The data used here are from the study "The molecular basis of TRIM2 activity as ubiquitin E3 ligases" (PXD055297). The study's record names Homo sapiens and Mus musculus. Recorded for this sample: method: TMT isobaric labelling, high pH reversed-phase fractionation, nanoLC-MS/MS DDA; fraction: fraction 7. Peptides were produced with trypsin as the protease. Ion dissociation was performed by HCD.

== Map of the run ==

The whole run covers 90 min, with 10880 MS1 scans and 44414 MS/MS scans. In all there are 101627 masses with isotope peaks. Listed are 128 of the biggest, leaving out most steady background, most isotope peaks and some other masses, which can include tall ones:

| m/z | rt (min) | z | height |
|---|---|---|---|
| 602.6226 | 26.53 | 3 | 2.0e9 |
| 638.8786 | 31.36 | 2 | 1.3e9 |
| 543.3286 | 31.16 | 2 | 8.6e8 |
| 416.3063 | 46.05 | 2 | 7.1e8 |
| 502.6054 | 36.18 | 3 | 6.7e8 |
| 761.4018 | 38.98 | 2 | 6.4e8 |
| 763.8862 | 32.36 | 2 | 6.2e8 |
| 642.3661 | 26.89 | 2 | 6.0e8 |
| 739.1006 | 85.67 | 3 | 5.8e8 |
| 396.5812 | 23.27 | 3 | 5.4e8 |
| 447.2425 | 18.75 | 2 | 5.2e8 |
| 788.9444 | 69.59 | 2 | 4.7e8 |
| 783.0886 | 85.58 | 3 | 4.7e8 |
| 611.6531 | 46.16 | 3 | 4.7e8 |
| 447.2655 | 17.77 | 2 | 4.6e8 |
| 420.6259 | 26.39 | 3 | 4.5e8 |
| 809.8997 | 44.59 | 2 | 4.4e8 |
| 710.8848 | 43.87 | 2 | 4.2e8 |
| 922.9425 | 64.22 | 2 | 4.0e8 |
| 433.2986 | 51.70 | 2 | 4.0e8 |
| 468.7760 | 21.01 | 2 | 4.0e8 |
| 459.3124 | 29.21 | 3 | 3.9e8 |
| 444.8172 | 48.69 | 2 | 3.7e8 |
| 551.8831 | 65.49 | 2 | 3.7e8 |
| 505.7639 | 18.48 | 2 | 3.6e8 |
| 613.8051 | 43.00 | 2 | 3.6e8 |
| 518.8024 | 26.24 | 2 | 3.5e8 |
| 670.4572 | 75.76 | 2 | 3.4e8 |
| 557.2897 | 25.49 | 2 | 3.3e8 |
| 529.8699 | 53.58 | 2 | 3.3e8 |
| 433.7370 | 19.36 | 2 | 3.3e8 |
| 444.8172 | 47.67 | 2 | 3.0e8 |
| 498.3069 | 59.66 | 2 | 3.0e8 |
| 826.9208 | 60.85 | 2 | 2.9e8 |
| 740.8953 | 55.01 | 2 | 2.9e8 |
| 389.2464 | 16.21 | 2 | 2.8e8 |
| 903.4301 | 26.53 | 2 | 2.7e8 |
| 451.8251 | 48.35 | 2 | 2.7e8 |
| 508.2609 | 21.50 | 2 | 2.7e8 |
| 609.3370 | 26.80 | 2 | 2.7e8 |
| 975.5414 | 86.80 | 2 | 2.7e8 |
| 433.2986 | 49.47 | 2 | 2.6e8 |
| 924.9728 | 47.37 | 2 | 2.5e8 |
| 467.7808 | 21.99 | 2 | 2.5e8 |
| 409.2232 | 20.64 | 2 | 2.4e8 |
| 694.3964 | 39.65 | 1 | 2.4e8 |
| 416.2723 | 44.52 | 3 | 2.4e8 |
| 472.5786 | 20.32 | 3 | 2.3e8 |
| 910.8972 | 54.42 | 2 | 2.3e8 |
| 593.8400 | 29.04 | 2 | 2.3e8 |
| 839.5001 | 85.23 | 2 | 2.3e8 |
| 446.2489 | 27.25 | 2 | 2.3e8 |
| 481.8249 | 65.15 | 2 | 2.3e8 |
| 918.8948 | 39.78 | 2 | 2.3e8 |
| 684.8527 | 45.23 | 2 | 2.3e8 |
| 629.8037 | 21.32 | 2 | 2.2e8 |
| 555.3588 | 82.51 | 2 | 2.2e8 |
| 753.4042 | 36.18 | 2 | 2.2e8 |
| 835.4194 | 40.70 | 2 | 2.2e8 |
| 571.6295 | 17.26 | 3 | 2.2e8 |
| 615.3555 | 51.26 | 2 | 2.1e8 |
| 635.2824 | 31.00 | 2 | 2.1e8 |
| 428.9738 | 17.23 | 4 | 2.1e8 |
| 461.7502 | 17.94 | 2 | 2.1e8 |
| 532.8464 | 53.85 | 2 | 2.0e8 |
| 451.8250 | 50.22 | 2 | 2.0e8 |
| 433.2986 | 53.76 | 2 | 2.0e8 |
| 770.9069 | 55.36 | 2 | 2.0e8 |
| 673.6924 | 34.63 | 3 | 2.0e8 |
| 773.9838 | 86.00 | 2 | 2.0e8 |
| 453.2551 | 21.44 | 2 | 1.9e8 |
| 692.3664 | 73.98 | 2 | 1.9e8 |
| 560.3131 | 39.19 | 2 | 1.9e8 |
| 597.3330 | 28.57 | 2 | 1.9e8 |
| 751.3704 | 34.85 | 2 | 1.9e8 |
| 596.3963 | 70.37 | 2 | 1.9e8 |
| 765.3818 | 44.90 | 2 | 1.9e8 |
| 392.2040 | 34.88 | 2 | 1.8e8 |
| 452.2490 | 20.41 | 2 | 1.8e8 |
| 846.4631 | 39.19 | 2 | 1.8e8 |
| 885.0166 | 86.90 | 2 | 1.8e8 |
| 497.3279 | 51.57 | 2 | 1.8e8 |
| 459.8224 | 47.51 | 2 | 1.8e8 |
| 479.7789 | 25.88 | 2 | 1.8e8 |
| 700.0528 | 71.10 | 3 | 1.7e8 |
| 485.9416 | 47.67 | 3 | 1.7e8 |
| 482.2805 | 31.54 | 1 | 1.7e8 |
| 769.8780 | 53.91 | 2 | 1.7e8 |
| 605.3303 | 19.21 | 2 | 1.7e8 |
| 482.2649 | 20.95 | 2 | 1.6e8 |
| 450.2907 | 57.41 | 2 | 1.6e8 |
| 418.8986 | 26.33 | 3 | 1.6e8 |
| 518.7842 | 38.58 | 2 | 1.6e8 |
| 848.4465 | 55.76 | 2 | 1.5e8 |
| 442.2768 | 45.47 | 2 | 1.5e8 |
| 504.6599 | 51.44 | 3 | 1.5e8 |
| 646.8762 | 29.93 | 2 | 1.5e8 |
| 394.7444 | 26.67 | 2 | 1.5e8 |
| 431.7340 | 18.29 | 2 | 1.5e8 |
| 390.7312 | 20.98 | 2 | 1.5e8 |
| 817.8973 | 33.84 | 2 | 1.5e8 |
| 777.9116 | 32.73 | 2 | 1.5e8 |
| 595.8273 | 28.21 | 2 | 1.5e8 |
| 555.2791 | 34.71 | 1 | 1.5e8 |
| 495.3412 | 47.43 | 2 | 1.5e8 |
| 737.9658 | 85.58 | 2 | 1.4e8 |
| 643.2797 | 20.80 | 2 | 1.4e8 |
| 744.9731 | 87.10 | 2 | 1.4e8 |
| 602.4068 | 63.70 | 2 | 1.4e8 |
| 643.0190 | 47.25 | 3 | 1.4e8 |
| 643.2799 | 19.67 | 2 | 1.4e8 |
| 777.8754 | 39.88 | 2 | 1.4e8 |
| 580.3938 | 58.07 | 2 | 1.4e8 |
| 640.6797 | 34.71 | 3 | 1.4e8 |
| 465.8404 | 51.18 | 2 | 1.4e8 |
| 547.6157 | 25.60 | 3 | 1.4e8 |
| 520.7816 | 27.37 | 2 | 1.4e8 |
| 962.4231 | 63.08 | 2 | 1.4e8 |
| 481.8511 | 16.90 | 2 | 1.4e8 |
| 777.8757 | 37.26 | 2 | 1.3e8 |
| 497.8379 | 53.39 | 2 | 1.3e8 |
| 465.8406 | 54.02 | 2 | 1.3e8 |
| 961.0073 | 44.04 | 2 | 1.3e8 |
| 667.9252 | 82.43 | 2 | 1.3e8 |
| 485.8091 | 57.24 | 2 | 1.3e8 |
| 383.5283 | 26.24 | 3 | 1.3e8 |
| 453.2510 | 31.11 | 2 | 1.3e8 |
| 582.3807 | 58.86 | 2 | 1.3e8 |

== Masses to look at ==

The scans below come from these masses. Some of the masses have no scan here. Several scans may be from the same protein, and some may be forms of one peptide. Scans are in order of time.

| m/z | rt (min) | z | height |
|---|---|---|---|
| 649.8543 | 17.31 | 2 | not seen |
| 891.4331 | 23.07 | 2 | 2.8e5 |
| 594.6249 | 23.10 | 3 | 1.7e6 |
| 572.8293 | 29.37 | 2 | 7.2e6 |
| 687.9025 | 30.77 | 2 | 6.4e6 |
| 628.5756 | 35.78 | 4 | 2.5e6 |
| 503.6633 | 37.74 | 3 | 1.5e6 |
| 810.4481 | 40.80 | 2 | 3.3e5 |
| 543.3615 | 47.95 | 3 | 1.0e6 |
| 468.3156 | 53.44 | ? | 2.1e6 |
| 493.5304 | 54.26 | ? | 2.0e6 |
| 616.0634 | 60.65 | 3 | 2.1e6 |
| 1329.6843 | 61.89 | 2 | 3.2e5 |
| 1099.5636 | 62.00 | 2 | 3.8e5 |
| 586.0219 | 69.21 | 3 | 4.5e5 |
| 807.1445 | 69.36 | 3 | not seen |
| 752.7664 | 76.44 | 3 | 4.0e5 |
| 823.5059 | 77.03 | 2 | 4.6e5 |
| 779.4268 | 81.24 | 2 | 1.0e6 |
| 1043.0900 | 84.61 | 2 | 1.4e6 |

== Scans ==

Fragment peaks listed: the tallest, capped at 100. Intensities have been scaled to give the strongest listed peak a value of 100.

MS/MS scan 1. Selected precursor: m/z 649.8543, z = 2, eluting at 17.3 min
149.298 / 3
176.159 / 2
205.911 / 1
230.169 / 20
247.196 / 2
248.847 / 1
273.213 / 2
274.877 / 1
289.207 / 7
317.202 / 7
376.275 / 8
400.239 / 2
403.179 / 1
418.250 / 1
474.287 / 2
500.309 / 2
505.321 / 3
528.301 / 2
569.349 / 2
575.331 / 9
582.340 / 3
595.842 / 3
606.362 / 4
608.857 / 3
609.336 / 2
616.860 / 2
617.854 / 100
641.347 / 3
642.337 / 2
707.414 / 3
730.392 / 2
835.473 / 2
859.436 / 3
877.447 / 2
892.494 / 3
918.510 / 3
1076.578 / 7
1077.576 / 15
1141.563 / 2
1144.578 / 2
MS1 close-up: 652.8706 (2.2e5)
Annotation: y1 +K[TMT6plex] 376.28; y2 +E 505.32; y3 +T 606.36; y4 +T 707.41; y5 +Q 835.47; b1 +[TMT6plex]-S 317.20; y6-CH4SO 918.51; b2-CH4SO 400.24; b3-CH4SO 528.30; b5-CH4SO 730.39; b6-CH4SO 859.44; a1 289.21; precursor-CH4SO++ 617.85; precursor-NH3++ 641.35; whole tag 230.17
Best match: [TMT6plex]-SM[Oxidation]QTTEK[TMT6plex]
Posterior probability: 90%
Protein: Small EDRK-rich factor 1 (Serf1, O88892)

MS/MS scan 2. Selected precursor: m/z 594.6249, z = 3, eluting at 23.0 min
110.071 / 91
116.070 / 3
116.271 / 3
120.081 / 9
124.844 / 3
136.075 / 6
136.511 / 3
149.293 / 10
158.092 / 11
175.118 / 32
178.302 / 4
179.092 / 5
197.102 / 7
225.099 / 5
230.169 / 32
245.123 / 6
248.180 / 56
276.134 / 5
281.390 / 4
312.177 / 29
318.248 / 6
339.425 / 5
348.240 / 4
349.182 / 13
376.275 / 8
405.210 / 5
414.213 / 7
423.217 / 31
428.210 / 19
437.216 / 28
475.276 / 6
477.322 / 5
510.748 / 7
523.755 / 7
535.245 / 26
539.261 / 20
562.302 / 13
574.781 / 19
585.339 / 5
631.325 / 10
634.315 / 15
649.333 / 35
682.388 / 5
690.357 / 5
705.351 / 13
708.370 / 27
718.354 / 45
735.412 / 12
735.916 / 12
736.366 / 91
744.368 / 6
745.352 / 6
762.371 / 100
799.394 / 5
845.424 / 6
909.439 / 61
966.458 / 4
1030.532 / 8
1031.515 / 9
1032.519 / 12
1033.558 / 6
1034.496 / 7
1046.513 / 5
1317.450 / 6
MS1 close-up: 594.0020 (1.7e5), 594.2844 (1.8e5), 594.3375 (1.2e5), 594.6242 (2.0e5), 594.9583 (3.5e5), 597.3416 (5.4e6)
Annotation: y1 +R 175.12; y3 +SS 349.18; y5 +GE 535.25; y6 +V 634.32; y7 +A 705.35; y8 +G 762.37; y9 +F 909.44; y10 +H 1046.51; y10++ 523.76; b3 +[TMT6plex]-SSA 475.28; b4 +S 562.30; b5 +S 649.33; b6 +S 736.37; b7++ +H 437.22; b8++ +F 510.75; b9++ +G 539.26; b10++ +A 574.78; y1-NH3 158.09; y2-NH3 245.12; y8-H2O 744.37; y8-NH3 745.35; b5-H2O 631.33; b6-H2O 718.35; b7-H2O++ 428.21; a6 708.37; internal SH-CO 197.10; internal SH 225.10; internal FGA 276.13; immonium H 110.07; immonium F 120.08; whole tag 230.17
Best match: [TMT6plex]-SSASSSHFGAVGESSR
Posterior probability: 99%
Protein: Homeobox protein Hox-B5 (Hoxb5, P09079)

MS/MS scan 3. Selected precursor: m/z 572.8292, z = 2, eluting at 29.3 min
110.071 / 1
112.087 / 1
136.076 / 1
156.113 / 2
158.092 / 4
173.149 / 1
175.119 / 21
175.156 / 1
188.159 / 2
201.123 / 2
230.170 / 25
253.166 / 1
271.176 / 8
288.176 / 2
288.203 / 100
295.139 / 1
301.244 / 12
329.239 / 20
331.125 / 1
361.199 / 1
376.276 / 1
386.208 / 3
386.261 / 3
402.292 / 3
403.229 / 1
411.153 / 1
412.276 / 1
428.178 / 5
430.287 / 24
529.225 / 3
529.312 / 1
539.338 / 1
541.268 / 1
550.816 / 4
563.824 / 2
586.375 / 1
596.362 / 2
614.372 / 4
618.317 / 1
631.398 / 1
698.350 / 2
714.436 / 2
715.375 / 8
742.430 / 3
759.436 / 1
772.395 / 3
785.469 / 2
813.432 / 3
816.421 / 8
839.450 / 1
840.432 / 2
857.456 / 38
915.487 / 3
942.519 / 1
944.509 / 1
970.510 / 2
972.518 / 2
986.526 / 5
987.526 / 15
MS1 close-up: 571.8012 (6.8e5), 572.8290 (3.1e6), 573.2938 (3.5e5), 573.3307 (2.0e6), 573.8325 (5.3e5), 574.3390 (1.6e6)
Annotation: y1 +R 175.12; y2 +L 288.20; y3 +D 403.23; y5 +SQ 618.32; y6 +P 715.38; y7 +T 816.42; b1 +[TMT6plex]-V 329.24; b2 +T 430.29; b4 +PS 614.37; b5 +Q 742.43; b6 +D 857.46; y1-NH3 158.09; y2-NH3 271.18; y6-NH3 698.35; b2-H2O 412.28; b4-H2O 596.36; b6-H2O 839.45; b6-NH3 840.43; a1 301.24; a2 402.29; a4 586.38; a5 714.44; precursor-H2O++ 563.82; internal SQD 331.13; internal PSQD 428.18; immonium R-NH3 112.09; whole tag 230.17
Best match: [TMT6plex]-VTPSQDLR
Posterior probability: 99%
Protein: Beta-1,3-glucosyltransferase (B3glct, Q8BHT6)

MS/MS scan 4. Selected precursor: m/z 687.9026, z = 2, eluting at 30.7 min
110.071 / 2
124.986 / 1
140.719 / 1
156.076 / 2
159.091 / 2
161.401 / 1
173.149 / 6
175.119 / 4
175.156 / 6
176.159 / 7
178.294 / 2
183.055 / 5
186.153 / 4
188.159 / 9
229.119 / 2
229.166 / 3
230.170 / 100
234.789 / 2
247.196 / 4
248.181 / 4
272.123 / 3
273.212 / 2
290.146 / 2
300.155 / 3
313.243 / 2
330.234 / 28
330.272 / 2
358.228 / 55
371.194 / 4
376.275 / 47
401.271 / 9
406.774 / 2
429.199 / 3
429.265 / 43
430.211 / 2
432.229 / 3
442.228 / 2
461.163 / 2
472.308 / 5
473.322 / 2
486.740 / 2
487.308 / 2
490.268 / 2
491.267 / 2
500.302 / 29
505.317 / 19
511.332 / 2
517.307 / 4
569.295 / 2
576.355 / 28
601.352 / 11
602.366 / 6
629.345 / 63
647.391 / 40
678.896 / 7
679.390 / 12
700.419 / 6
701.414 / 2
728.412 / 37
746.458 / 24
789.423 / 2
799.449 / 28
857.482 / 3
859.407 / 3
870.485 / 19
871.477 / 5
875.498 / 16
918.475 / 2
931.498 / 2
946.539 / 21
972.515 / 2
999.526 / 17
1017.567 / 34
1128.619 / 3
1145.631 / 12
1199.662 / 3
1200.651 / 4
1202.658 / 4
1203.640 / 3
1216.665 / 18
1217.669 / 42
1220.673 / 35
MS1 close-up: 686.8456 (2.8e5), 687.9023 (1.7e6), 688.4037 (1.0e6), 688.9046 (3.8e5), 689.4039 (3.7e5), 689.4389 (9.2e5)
Annotation: y1 +K[TMT6plex] 376.28; y2 +E 505.32; y3 +A 576.36; y4 +A 647.39; y5 +V 746.46; y6 +E 875.50; y7 +A 946.54; y8 +A 1017.57; b1 +[TMT6plex]-Q 358.23; b2 +A 429.27; b3 +A 500.30; b4 +E 629.35; b5 +V 728.41; b6 +A 799.45; b7 +A 870.49; b8 +E 999.53; y2-H2O 487.31; a1 330.23; a2 401.27; a3 472.31; a4 601.35; a5 700.42; precursor-H2O++ 678.90; precursor-NH3++ 679.39; internal EV 229.12; internal AAE 272.12; internal AEV 300.16; internal AAEV 371.19; whole tag 230.17
Best match: [TMT6plex]-QAAEVAAEK[TMT6plex]
Posterior probability: 99%
Protein: Pre-mRNA-splicing factor RBM22 (Rbm22, Q8BHS3)

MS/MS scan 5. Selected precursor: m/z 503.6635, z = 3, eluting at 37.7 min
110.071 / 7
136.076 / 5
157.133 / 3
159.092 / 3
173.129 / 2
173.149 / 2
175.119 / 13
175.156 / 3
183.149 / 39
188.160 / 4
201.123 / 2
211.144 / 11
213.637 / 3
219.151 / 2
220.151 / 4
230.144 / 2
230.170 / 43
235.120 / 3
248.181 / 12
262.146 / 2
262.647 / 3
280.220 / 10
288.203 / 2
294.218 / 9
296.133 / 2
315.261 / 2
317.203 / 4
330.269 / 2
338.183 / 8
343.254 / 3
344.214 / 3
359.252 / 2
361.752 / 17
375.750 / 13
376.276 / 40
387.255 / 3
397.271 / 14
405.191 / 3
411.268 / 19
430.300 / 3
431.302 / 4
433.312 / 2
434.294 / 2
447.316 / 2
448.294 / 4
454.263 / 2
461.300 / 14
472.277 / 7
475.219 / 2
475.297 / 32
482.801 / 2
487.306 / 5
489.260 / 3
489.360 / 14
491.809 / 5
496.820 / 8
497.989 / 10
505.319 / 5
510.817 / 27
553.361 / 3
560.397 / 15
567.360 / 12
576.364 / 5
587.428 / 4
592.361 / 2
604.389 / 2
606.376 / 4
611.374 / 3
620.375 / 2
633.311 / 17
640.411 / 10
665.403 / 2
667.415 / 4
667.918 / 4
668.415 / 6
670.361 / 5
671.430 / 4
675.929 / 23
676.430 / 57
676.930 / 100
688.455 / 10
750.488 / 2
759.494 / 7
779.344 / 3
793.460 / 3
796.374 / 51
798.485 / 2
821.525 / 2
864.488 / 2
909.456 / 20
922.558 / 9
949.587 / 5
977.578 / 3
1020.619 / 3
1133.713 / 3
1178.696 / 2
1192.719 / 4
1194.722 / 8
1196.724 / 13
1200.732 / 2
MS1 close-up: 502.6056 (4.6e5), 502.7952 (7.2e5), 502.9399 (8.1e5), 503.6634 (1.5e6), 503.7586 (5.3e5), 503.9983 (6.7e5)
Annotation: y1 +K[TMT6plex] 376.28; y2 +I 489.36; y3 +A 560.40; y4 +Q 688.46; y5 +A 759.49; y6 +Y 922.56; b1 +[TMT6plex]-K[TMT6plex] 587.43; b1++ 294.22; b2 +Y 750.49; b2++ 375.75; b3 +A 821.53; b3++ 411.27; b4 +Q 949.59; b4++ 475.30; b5 +A 1020.62; b5++ 510.82; b6 +I 1133.71; b6++ 567.36; y1-NH3 359.25; y4-NH3 671.43; precursor-NH3+++ 497.99; immonium Y 136.08; whole tag 230.17
Best match: [TMT6plex]-K[TMT6plex]YAQAIK[TMT6plex]
Posterior probability: 99%
Protein: General transcription factor II-I (Gtf2i, Q9ESZ8)

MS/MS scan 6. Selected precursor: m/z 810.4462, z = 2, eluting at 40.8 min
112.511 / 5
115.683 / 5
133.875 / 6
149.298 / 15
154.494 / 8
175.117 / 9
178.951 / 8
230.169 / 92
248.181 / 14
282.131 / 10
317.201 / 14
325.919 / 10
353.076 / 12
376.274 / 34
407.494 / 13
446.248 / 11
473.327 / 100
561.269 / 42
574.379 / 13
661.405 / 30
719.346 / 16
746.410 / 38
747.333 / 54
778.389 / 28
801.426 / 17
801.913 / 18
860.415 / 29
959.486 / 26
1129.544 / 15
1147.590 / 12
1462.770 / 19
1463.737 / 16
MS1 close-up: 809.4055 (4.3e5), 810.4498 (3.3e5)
Annotation: y1 +K[TMT6plex] 376.27; y2 +P 473.33; y3 +T 574.38; y4 +S 661.41; b1 +[TMT6plex]-S 317.20; b2 +E 446.25; b3 +D 561.27; b5 +GE 747.33; b6 +I 860.42; b7 +V 959.49; b9-H2O 1129.54; whole tag 230.17
Best match: [TMT6plex]-SEDGEIVSTPK[TMT6plex]
Posterior probability: 99%
Protein: Nuclear pore complex protein Nup160 (Nup160, Q9Z0W3)

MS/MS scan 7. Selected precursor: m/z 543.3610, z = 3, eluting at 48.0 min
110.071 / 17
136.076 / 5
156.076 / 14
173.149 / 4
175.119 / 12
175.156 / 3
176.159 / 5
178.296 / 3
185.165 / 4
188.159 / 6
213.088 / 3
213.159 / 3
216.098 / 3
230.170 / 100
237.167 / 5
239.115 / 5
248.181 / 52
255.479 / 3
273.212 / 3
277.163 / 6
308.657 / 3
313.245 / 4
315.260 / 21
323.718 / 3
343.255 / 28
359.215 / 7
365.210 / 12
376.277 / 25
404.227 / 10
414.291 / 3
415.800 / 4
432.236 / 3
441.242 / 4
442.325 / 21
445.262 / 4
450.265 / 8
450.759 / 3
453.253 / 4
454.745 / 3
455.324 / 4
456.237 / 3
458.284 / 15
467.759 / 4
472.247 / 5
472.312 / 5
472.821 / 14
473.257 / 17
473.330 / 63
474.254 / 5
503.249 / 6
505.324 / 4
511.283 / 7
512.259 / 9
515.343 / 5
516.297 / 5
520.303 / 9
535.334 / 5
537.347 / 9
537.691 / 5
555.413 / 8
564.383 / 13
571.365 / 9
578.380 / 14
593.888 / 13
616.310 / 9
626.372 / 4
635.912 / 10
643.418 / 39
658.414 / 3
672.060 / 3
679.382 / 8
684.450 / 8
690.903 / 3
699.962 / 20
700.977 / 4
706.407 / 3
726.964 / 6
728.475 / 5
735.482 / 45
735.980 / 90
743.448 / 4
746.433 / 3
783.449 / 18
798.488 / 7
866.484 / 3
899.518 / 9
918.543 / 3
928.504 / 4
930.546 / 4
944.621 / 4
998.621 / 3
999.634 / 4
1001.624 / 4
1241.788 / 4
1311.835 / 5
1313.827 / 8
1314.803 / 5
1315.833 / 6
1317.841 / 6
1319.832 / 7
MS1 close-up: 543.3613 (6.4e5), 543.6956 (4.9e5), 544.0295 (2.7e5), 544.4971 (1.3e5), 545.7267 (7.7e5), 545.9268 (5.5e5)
Annotation: y1 +K[TMT6plex] 376.28; y2 +P 473.33; y2++ 237.17; y3++ +K[TMT6plex] 415.80; y4 +N 944.62; y4++ 472.82; y5++ +E 537.35; y6++ +I 593.89; y7++ +V 643.42; b1 +[TMT6plex]-I 343.26; b2 +V 442.33; b3 +I 555.41; b4 +E 684.45; b5 +N 798.49; b6++ +K[TMT6plex] 578.38; a1 315.26; precursor-NH3+++ 537.69; whole tag 230.17
Best match: [TMT6plex]-IVIENK[TMT6plex]PK[TMT6plex]
Posterior probability: 99%
Protein: DNA topoisomerase 2-alpha (Top2a, Q01320)

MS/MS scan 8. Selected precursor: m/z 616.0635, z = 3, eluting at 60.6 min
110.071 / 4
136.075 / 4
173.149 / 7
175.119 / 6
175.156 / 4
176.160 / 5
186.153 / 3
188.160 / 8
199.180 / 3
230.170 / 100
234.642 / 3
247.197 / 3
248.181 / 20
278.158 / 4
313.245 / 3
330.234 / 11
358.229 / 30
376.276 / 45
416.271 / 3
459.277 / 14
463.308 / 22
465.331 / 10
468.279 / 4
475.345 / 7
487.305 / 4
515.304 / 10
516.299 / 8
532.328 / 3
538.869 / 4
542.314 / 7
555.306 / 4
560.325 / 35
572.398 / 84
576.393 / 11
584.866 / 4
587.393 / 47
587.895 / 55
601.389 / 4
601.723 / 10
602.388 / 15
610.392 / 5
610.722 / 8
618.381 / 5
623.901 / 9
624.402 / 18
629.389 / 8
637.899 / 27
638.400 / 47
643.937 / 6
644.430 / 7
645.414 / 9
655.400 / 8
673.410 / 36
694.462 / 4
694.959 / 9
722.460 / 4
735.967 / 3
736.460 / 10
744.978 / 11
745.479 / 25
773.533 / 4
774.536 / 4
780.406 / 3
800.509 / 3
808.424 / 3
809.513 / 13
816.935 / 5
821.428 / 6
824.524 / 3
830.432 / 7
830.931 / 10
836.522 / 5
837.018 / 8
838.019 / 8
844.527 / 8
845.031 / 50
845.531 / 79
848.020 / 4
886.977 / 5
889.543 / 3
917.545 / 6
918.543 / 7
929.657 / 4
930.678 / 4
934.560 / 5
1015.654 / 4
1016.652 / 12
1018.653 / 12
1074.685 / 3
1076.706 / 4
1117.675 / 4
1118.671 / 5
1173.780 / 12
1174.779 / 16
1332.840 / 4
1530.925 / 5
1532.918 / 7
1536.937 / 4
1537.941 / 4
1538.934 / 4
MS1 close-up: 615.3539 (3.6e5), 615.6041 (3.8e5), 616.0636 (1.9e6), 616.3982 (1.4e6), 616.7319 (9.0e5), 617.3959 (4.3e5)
Annotation: y1 +K[TMT6plex] 376.28; y2 +V 475.35; y3 +P 572.40; y4 +K[TMT6plex] 929.66; y4++ 465.33; y5++ +F 538.87; y6 +P 1173.78; y6++ 587.39; y7++ +L 643.94; y8++ +T 694.46; y8+++ 463.31; y9++ +T 744.98; b1 +[TMT6plex]-Q 358.23; b2 +T 459.28; b3 +T 560.33; b4 +L 673.41; b7++ +PFK[TMT6plex] 637.90; b9++ +PV 735.97; b3-H2O 542.31; b4-H2O 655.40; b7-NH3++ 629.39; a1 330.23; a3 532.33; a4 645.41; precursor-NH3+++ 610.39; internal PFK[TMT6plex] 602.39; whole tag 230.17; y6++ isotope 587.90; precursor-NH3+++ isotope 610.72; y6 isotope 1174.78
Best match: [TMT6plex]-QTTLPFK[TMT6plex]PVK[TMT6plex]
Posterior probability: 99%
Protein: DNA topoisomerase 2-alpha (Top2a, Q01320)

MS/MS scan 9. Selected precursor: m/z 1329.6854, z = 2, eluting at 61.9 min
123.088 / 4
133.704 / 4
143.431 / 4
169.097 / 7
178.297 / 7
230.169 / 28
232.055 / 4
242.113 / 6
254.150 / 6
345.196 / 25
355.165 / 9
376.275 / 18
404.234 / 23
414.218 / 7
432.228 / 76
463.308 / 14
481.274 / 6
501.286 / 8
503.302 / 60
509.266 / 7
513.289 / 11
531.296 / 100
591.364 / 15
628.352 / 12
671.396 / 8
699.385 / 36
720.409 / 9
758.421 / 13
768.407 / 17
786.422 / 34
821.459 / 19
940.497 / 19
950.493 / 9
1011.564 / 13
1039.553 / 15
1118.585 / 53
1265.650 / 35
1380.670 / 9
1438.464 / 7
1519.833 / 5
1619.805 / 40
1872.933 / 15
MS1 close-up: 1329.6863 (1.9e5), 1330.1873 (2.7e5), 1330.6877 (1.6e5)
Annotation: y1 +K[TMT6plex] 376.28; y2 +S 463.31; y3 +Q 591.36; y4 +E 720.41; y5 +T 821.46; y6 +E 950.49; y8 +PA 1118.59; y9 +F 1265.65; y10 +D 1380.67; y13 +PAA 1619.81; y16 +PGV 1872.93; b1 +[TMT6plex]-D 345.20; b2 +S 432.23; b3 +V 531.30; b4 +P 628.35; b5 +A 699.39; b6 +S 786.42; b8 +PG 940.50; b9 +V 1039.55; b2-H2O 414.22; b3-H2O 513.29; b6-H2O 768.41; a2 404.23; a3 503.30; a5 671.40; a6 758.42; a9 1011.56; internal PA 169.10; internal SPG 242.11; internal PGV 254.15; whole tag 230.17
Best match: [TMT6plex]-DSVPASPGVPAADFPAETEQSK[TMT6plex]
Posterior probability: 99%
Protein: DNA topoisomerase 2-alpha (Top2a, Q01320)

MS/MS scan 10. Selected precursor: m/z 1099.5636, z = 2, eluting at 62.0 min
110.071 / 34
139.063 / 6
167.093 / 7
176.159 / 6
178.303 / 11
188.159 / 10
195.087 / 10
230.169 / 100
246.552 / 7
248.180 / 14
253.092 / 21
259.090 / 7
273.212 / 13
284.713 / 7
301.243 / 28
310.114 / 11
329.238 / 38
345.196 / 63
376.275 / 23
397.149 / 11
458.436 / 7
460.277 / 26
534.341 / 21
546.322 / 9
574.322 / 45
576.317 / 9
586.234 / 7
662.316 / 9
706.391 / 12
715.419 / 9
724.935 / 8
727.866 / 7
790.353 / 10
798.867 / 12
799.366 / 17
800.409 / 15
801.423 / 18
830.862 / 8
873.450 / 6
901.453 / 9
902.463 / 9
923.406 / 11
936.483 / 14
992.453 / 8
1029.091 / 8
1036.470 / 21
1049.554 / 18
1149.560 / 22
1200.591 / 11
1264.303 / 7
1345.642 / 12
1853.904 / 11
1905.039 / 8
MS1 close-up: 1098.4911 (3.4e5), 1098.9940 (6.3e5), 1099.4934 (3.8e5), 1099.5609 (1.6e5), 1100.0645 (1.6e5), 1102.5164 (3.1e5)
Annotation: y1 +K[TMT6plex] 376.28; y3 +SA 534.34; y5 +GD 706.39; y7 +TE 936.48; y8 +L 1049.55; y15 1853.90; b1 +[TMT6plex]-N[Deamidated] 345.20; b4 +STE 662.32; b6 +C[Carbamidomethyl]T 923.41; b7 +L 1036.47; b8 +I 1149.56; whole tag 230.17
Best match: [TMT6plex]-N[Deamidated]STEC[Carbamidomethyl]TLILTEGDSAK[TMT6plex]
Posterior probability: 99%
Protein: DNA topoisomerase 2-alpha (Top2a, Q01320)

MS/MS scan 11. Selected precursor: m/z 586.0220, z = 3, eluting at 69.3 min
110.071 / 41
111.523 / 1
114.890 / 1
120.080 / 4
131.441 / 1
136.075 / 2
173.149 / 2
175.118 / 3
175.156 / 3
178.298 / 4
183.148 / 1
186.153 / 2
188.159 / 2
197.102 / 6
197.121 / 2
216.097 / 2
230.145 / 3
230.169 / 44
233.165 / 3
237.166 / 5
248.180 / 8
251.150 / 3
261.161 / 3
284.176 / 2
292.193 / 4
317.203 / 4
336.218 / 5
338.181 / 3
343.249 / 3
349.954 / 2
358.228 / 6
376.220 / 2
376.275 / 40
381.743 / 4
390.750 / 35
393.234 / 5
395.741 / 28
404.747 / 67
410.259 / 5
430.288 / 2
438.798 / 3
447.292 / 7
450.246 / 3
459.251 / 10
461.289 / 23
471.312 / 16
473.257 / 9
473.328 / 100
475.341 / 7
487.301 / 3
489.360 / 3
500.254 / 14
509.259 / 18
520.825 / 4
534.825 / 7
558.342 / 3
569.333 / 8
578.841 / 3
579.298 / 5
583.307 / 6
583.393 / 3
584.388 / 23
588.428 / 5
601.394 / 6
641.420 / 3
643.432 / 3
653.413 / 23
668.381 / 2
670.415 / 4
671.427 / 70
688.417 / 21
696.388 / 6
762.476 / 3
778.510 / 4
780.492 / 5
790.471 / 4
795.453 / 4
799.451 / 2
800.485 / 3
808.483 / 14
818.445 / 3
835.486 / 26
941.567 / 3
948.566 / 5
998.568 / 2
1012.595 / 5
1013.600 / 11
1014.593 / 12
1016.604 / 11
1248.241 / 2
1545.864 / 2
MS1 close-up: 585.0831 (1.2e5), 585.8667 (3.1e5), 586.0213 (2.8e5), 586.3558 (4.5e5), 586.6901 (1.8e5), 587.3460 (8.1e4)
Annotation: y1 +K[TMT6plex] 376.28; y2 +P 473.33; y2++ 237.17; y4 +SQ 688.42; y5 +F 835.49; y6 +L 948.57; b1 +[TMT6plex]-Q 358.23; b2 +I 471.31; b4 +IS 671.43; b5 +H 808.48; b5++ 404.75; b6++ +L 461.29; b7++ +F 534.83; b4-H2O 653.41; b5-H2O 790.47; b5-H2O++ 395.74; b8-H2O++ 569.33; a4 643.43; a5 780.49; internal SQ 216.10; internal LF-CO 233.17; internal HL 251.15; internal LF 261.16; internal ISH 338.18; immonium H 110.07; immonium F 120.08; whole tag 230.17
Best match: [TMT6plex]-QIISHLFSQPK[TMT6plex]
Posterior probability: 99%
Protein: Nuclear pore complex protein Nup160 (Nup160, Q9Z0W3)

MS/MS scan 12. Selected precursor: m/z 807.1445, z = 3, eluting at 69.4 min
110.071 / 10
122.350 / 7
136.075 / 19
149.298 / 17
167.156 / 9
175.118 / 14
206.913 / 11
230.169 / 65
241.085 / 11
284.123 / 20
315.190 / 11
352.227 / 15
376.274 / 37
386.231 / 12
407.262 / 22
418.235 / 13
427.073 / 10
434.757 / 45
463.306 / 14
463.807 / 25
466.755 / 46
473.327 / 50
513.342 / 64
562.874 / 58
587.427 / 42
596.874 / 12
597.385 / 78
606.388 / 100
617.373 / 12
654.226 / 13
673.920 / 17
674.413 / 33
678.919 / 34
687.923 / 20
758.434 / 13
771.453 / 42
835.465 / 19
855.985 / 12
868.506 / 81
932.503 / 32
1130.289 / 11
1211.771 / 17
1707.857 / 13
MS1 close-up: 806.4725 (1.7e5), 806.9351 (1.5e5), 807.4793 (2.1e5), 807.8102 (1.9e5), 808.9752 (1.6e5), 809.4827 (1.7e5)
Annotation: y1 +K[TMT6plex] 376.27; y2 +S 463.31; y6++ 418.24; y7 +P 932.50; y7++ 466.76; b1 +[TMT6plex]-K[TMT6plex] 587.43; b3++ +PE 407.26; b4++ +L 463.81; b5++ +V 513.34; b6++ +V 562.87; b7 +S 1211.77; b7++ 606.39; b8++ +Y 687.92; y6-CH4SO 771.45; y6-CH4SO++ 386.23; y7-CH4SO 868.51; y7-CH4SO++ 434.76; b7-H2O++ 597.39; b8-H2O++ 678.92; immonium Y 136.08; whole tag 230.17
Best match: [TMT6plex]-K[TMT6plex]PELVVSYLPPGM[Oxidation]ASK[TMT6plex]
Posterior probability: 99%
Protein: General transcription factor II-I (Gtf2i, Q9ESZ8)

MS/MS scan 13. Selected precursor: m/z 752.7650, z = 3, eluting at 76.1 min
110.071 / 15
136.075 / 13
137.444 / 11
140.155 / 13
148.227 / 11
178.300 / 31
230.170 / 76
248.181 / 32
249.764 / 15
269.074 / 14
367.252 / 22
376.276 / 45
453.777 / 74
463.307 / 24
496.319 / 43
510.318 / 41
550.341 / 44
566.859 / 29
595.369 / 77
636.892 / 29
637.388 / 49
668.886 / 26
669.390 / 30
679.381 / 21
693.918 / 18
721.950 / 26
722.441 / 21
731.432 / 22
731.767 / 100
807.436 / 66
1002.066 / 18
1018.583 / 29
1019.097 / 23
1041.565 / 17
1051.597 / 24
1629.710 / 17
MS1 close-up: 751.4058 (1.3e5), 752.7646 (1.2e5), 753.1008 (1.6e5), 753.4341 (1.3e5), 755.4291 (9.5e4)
Annotation: y1 +K[TMT6plex] 376.28; y2 +S 463.31; y3 +S 550.34; y4 +E 679.38; y6 +GA 807.44; b3++ +[TMT6plex]-K[TMT6plex]EW[Trp->Kynurenin] 453.78; b4++ +L 510.32; b5++ +L 566.86; b6++ +G 595.37; b7++ +M[Oxidation] 668.89; precursor-CH4SO+++ 731.43; whole tag 230.17; b7++ isotope 669.39
Best match: [TMT6plex]-K[TMT6plex]EW[Trp->Kynurenin]LLGM[Oxidation]LGAESSK[TMT6plex]
Posterior probability: 90%
Protein: DNA topoisomerase 2-alpha (Top2a, Q01320)

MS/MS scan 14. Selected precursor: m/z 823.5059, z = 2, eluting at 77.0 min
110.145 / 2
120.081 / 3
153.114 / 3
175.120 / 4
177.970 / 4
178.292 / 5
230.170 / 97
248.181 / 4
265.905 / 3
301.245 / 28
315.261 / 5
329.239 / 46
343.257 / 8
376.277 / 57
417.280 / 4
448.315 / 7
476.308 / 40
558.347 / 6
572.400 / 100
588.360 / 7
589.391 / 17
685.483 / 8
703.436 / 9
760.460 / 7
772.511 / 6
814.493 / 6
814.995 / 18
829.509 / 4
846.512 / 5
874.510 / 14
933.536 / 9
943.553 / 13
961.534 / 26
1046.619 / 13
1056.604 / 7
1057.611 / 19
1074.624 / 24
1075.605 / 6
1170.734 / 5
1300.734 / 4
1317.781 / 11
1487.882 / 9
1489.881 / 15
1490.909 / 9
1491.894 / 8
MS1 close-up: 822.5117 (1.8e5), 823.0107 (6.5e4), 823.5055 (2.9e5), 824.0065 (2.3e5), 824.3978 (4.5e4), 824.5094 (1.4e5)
Annotation: y1 +K[TMT6plex] 376.28; y3 +PV 572.40; y4 +L 685.48; y5 +S 772.51; y8 +NGN 1057.61; y10 +FL 1317.78; b1 +[TMT6plex]-V 329.24; b2 +F 476.31; b3 +L 589.39; b4 +N 703.44; b5 +G 760.46; b6 +N 874.51; b7 +S 961.53; b8 +L 1074.62; y10-NH3 1300.73; b8-H2O 1056.60; a1 301.25; a2 448.32; a6 846.51; a7 933.54; a8 1046.62; precursor-H2O++ 814.49; precursor-NH3++ 815.00; immonium F 120.08; whole tag 230.17
Best match: [TMT6plex]-VFLNGNSLPVK[TMT6plex]
Posterior probability: 99%
Protein: DNA topoisomerase 2-alpha (Top2a, Q01320)

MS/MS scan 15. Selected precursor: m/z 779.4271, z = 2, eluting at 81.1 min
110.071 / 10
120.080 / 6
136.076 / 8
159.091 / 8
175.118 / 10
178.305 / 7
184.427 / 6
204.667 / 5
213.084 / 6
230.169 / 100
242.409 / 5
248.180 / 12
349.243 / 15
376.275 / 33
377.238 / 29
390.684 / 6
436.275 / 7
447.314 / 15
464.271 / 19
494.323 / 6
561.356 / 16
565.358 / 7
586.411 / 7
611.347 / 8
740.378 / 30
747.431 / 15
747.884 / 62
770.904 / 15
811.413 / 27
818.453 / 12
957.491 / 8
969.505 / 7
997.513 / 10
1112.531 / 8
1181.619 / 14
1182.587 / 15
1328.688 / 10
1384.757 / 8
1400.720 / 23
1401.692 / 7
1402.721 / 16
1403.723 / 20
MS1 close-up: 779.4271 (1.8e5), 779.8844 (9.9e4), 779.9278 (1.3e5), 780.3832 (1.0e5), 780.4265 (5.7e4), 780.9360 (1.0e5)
Annotation: y1 +K[TMT6plex] 376.28; y2 +A 447.31; y3 +N 561.36; y4 +W 747.43; y8 1181.62; b1 +[TMT6plex]-F 377.24; b2 +S 464.27; b3 +F 611.35; b4 +E 740.38; b5 +A 811.41; b6 +W 997.51; b8 +NA 1182.59; a1 349.24; a2 436.28; a6 969.51; precursor-NH3++ 770.90; immonium F 120.08; immonium W 159.09; whole tag 230.17
Best match: [TMT6plex]-FSFEAWNAK[TMT6plex]
Posterior probability: 99%
Protein: General transcription factor II-I (Gtf2i, Q9ESZ8)

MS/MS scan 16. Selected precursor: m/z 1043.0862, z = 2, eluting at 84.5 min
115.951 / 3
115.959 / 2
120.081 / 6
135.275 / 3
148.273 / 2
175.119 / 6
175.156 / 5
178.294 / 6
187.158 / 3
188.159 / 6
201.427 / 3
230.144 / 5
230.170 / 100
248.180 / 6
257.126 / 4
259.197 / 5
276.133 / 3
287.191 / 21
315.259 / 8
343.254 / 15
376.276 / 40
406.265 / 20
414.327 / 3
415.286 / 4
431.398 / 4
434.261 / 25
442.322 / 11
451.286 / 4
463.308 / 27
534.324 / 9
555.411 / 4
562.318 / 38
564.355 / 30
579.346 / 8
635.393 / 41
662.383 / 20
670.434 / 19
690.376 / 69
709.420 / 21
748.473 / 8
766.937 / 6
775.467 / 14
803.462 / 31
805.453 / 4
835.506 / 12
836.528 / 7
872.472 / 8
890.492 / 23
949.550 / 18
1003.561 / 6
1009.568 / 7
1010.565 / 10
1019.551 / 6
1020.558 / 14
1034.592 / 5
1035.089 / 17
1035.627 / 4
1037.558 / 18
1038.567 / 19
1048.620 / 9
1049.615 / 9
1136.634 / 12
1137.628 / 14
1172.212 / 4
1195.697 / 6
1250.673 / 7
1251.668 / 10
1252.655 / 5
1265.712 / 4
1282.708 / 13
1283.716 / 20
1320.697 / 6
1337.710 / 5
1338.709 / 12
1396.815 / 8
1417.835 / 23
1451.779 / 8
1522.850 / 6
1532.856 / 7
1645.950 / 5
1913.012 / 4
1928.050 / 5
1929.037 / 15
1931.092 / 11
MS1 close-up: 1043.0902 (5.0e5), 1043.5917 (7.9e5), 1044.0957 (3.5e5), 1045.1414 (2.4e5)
Annotation: y1 +K[TMT6plex] 376.28; y2 +S 463.31; y3 +T 564.36; y4 +A 635.39; y5 +I 748.47; y6 +S 835.51; y7 +N 949.55; y8 +V 1048.62; y9 +F 1195.70; y10 +S 1282.71; b1 +[TMT6plex]-G 287.19; b2 +F 434.26; b3 +Q 562.32; b4 +Q 690.38; b5 +I 803.46; b6 +S 890.49; b7 +F 1037.56; b8 +V 1136.63; b9 +N 1250.67; b10 +S 1337.71; b7-H2O 1019.55; a1 259.20; a2 406.27; a3 534.32; a4 662.38; a5 775.47; a7 1009.57; internal QQ 257.13; internal FQ 276.13; immonium F 120.08; whole tag 230.17; b7 isotope 1038.57; y8 isotope 1049.62; b8 isotope 1137.63; b9 isotope 1251.67
Best match: [TMT6plex]-GFQQISFVNSIATSK[TMT6plex]
Posterior probability: 99%
Protein: DNA topoisomerase 2-alpha (Top2a, Q01320)

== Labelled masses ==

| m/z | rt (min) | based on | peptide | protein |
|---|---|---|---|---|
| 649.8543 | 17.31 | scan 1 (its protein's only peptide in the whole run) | [TMT6plex]-SM[Oxidation]QTTEK[TMT6plex] | Serf1 (rests on one peptide) |
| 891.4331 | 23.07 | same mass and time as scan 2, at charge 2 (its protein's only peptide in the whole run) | [TMT6plex]-SSASSSHFGAVGESSR | Hoxb5 (rests on one peptide) |
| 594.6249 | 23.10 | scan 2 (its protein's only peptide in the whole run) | [TMT6plex]-SSASSSHFGAVGESSR | Hoxb5 (rests on one peptide) |
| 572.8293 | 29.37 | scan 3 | [TMT6plex]-VTPSQDLR | B3glct |
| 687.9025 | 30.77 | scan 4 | [TMT6plex]-QAAEVAAEK[TMT6plex] | Rbm22 |
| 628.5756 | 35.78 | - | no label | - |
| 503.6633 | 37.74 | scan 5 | [TMT6plex]-K[TMT6plex]YAQAIK[TMT6plex] | Gtf2i |
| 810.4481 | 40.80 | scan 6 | [TMT6plex]-SEDGEIVSTPK[TMT6plex] | Nup160 |
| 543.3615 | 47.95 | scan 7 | [TMT6plex]-IVIENK[TMT6plex]PK[TMT6plex] | Top2a |
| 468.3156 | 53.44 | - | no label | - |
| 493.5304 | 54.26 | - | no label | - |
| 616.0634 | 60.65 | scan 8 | [TMT6plex]-QTTLPFK[TMT6plex]PVK[TMT6plex] | Top2a |
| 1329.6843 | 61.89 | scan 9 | [TMT6plex]-DSVPASPGVPAADFPAETEQSK[TMT6plex] | Top2a |
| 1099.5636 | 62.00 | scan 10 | [TMT6plex]-N[Deamidated]STEC[Carbamidomethyl]TLILTEGDSAK[TMT6plex] | Top2a |
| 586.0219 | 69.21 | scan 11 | [TMT6plex]-QIISHLFSQPK[TMT6plex] | Nup160 |
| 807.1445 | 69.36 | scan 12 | [TMT6plex]-K[TMT6plex]PELVVSYLPPGM[Oxidation]ASK[TMT6plex] | Gtf2i |
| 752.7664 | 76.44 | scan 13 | [TMT6plex]-K[TMT6plex]EW[Trp->Kynurenin]LLGM[Oxidation]LGAESSK[TMT6plex] | Top2a |
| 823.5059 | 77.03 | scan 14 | [TMT6plex]-VFLNGNSLPVK[TMT6plex] | Top2a |
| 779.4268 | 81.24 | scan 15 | [TMT6plex]-FSFEAWNAK[TMT6plex] | Gtf2i |
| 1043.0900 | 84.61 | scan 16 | [TMT6plex]-GFQQISFVNSIATSK[TMT6plex] | Top2a |

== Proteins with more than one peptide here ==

- Scans 5, 12 and 15: 3 peptides of General transcription factor II-I (Gtf2i, Q9ESZ8). These scans cover residues 372-378, 645-660 and 721-729 of its 998 residues.
- Scans 6 and 11: 2 peptides of Nuclear pore complex protein Nup160 (Nup160, Q9Z0W3). These scans cover residues 800-810 and 915-925 of its 1402 residues.
- Scans 7, 8, 9, 10, 13, 14 and 16: 7 peptides of DNA topoisomerase 2-alpha (Top2a, Q01320). These scans cover residues 254-264, 306-320, 450-465, 1033-1046, 1062-1069, 1273-1282 and 1383-1404 of its 1528 residues.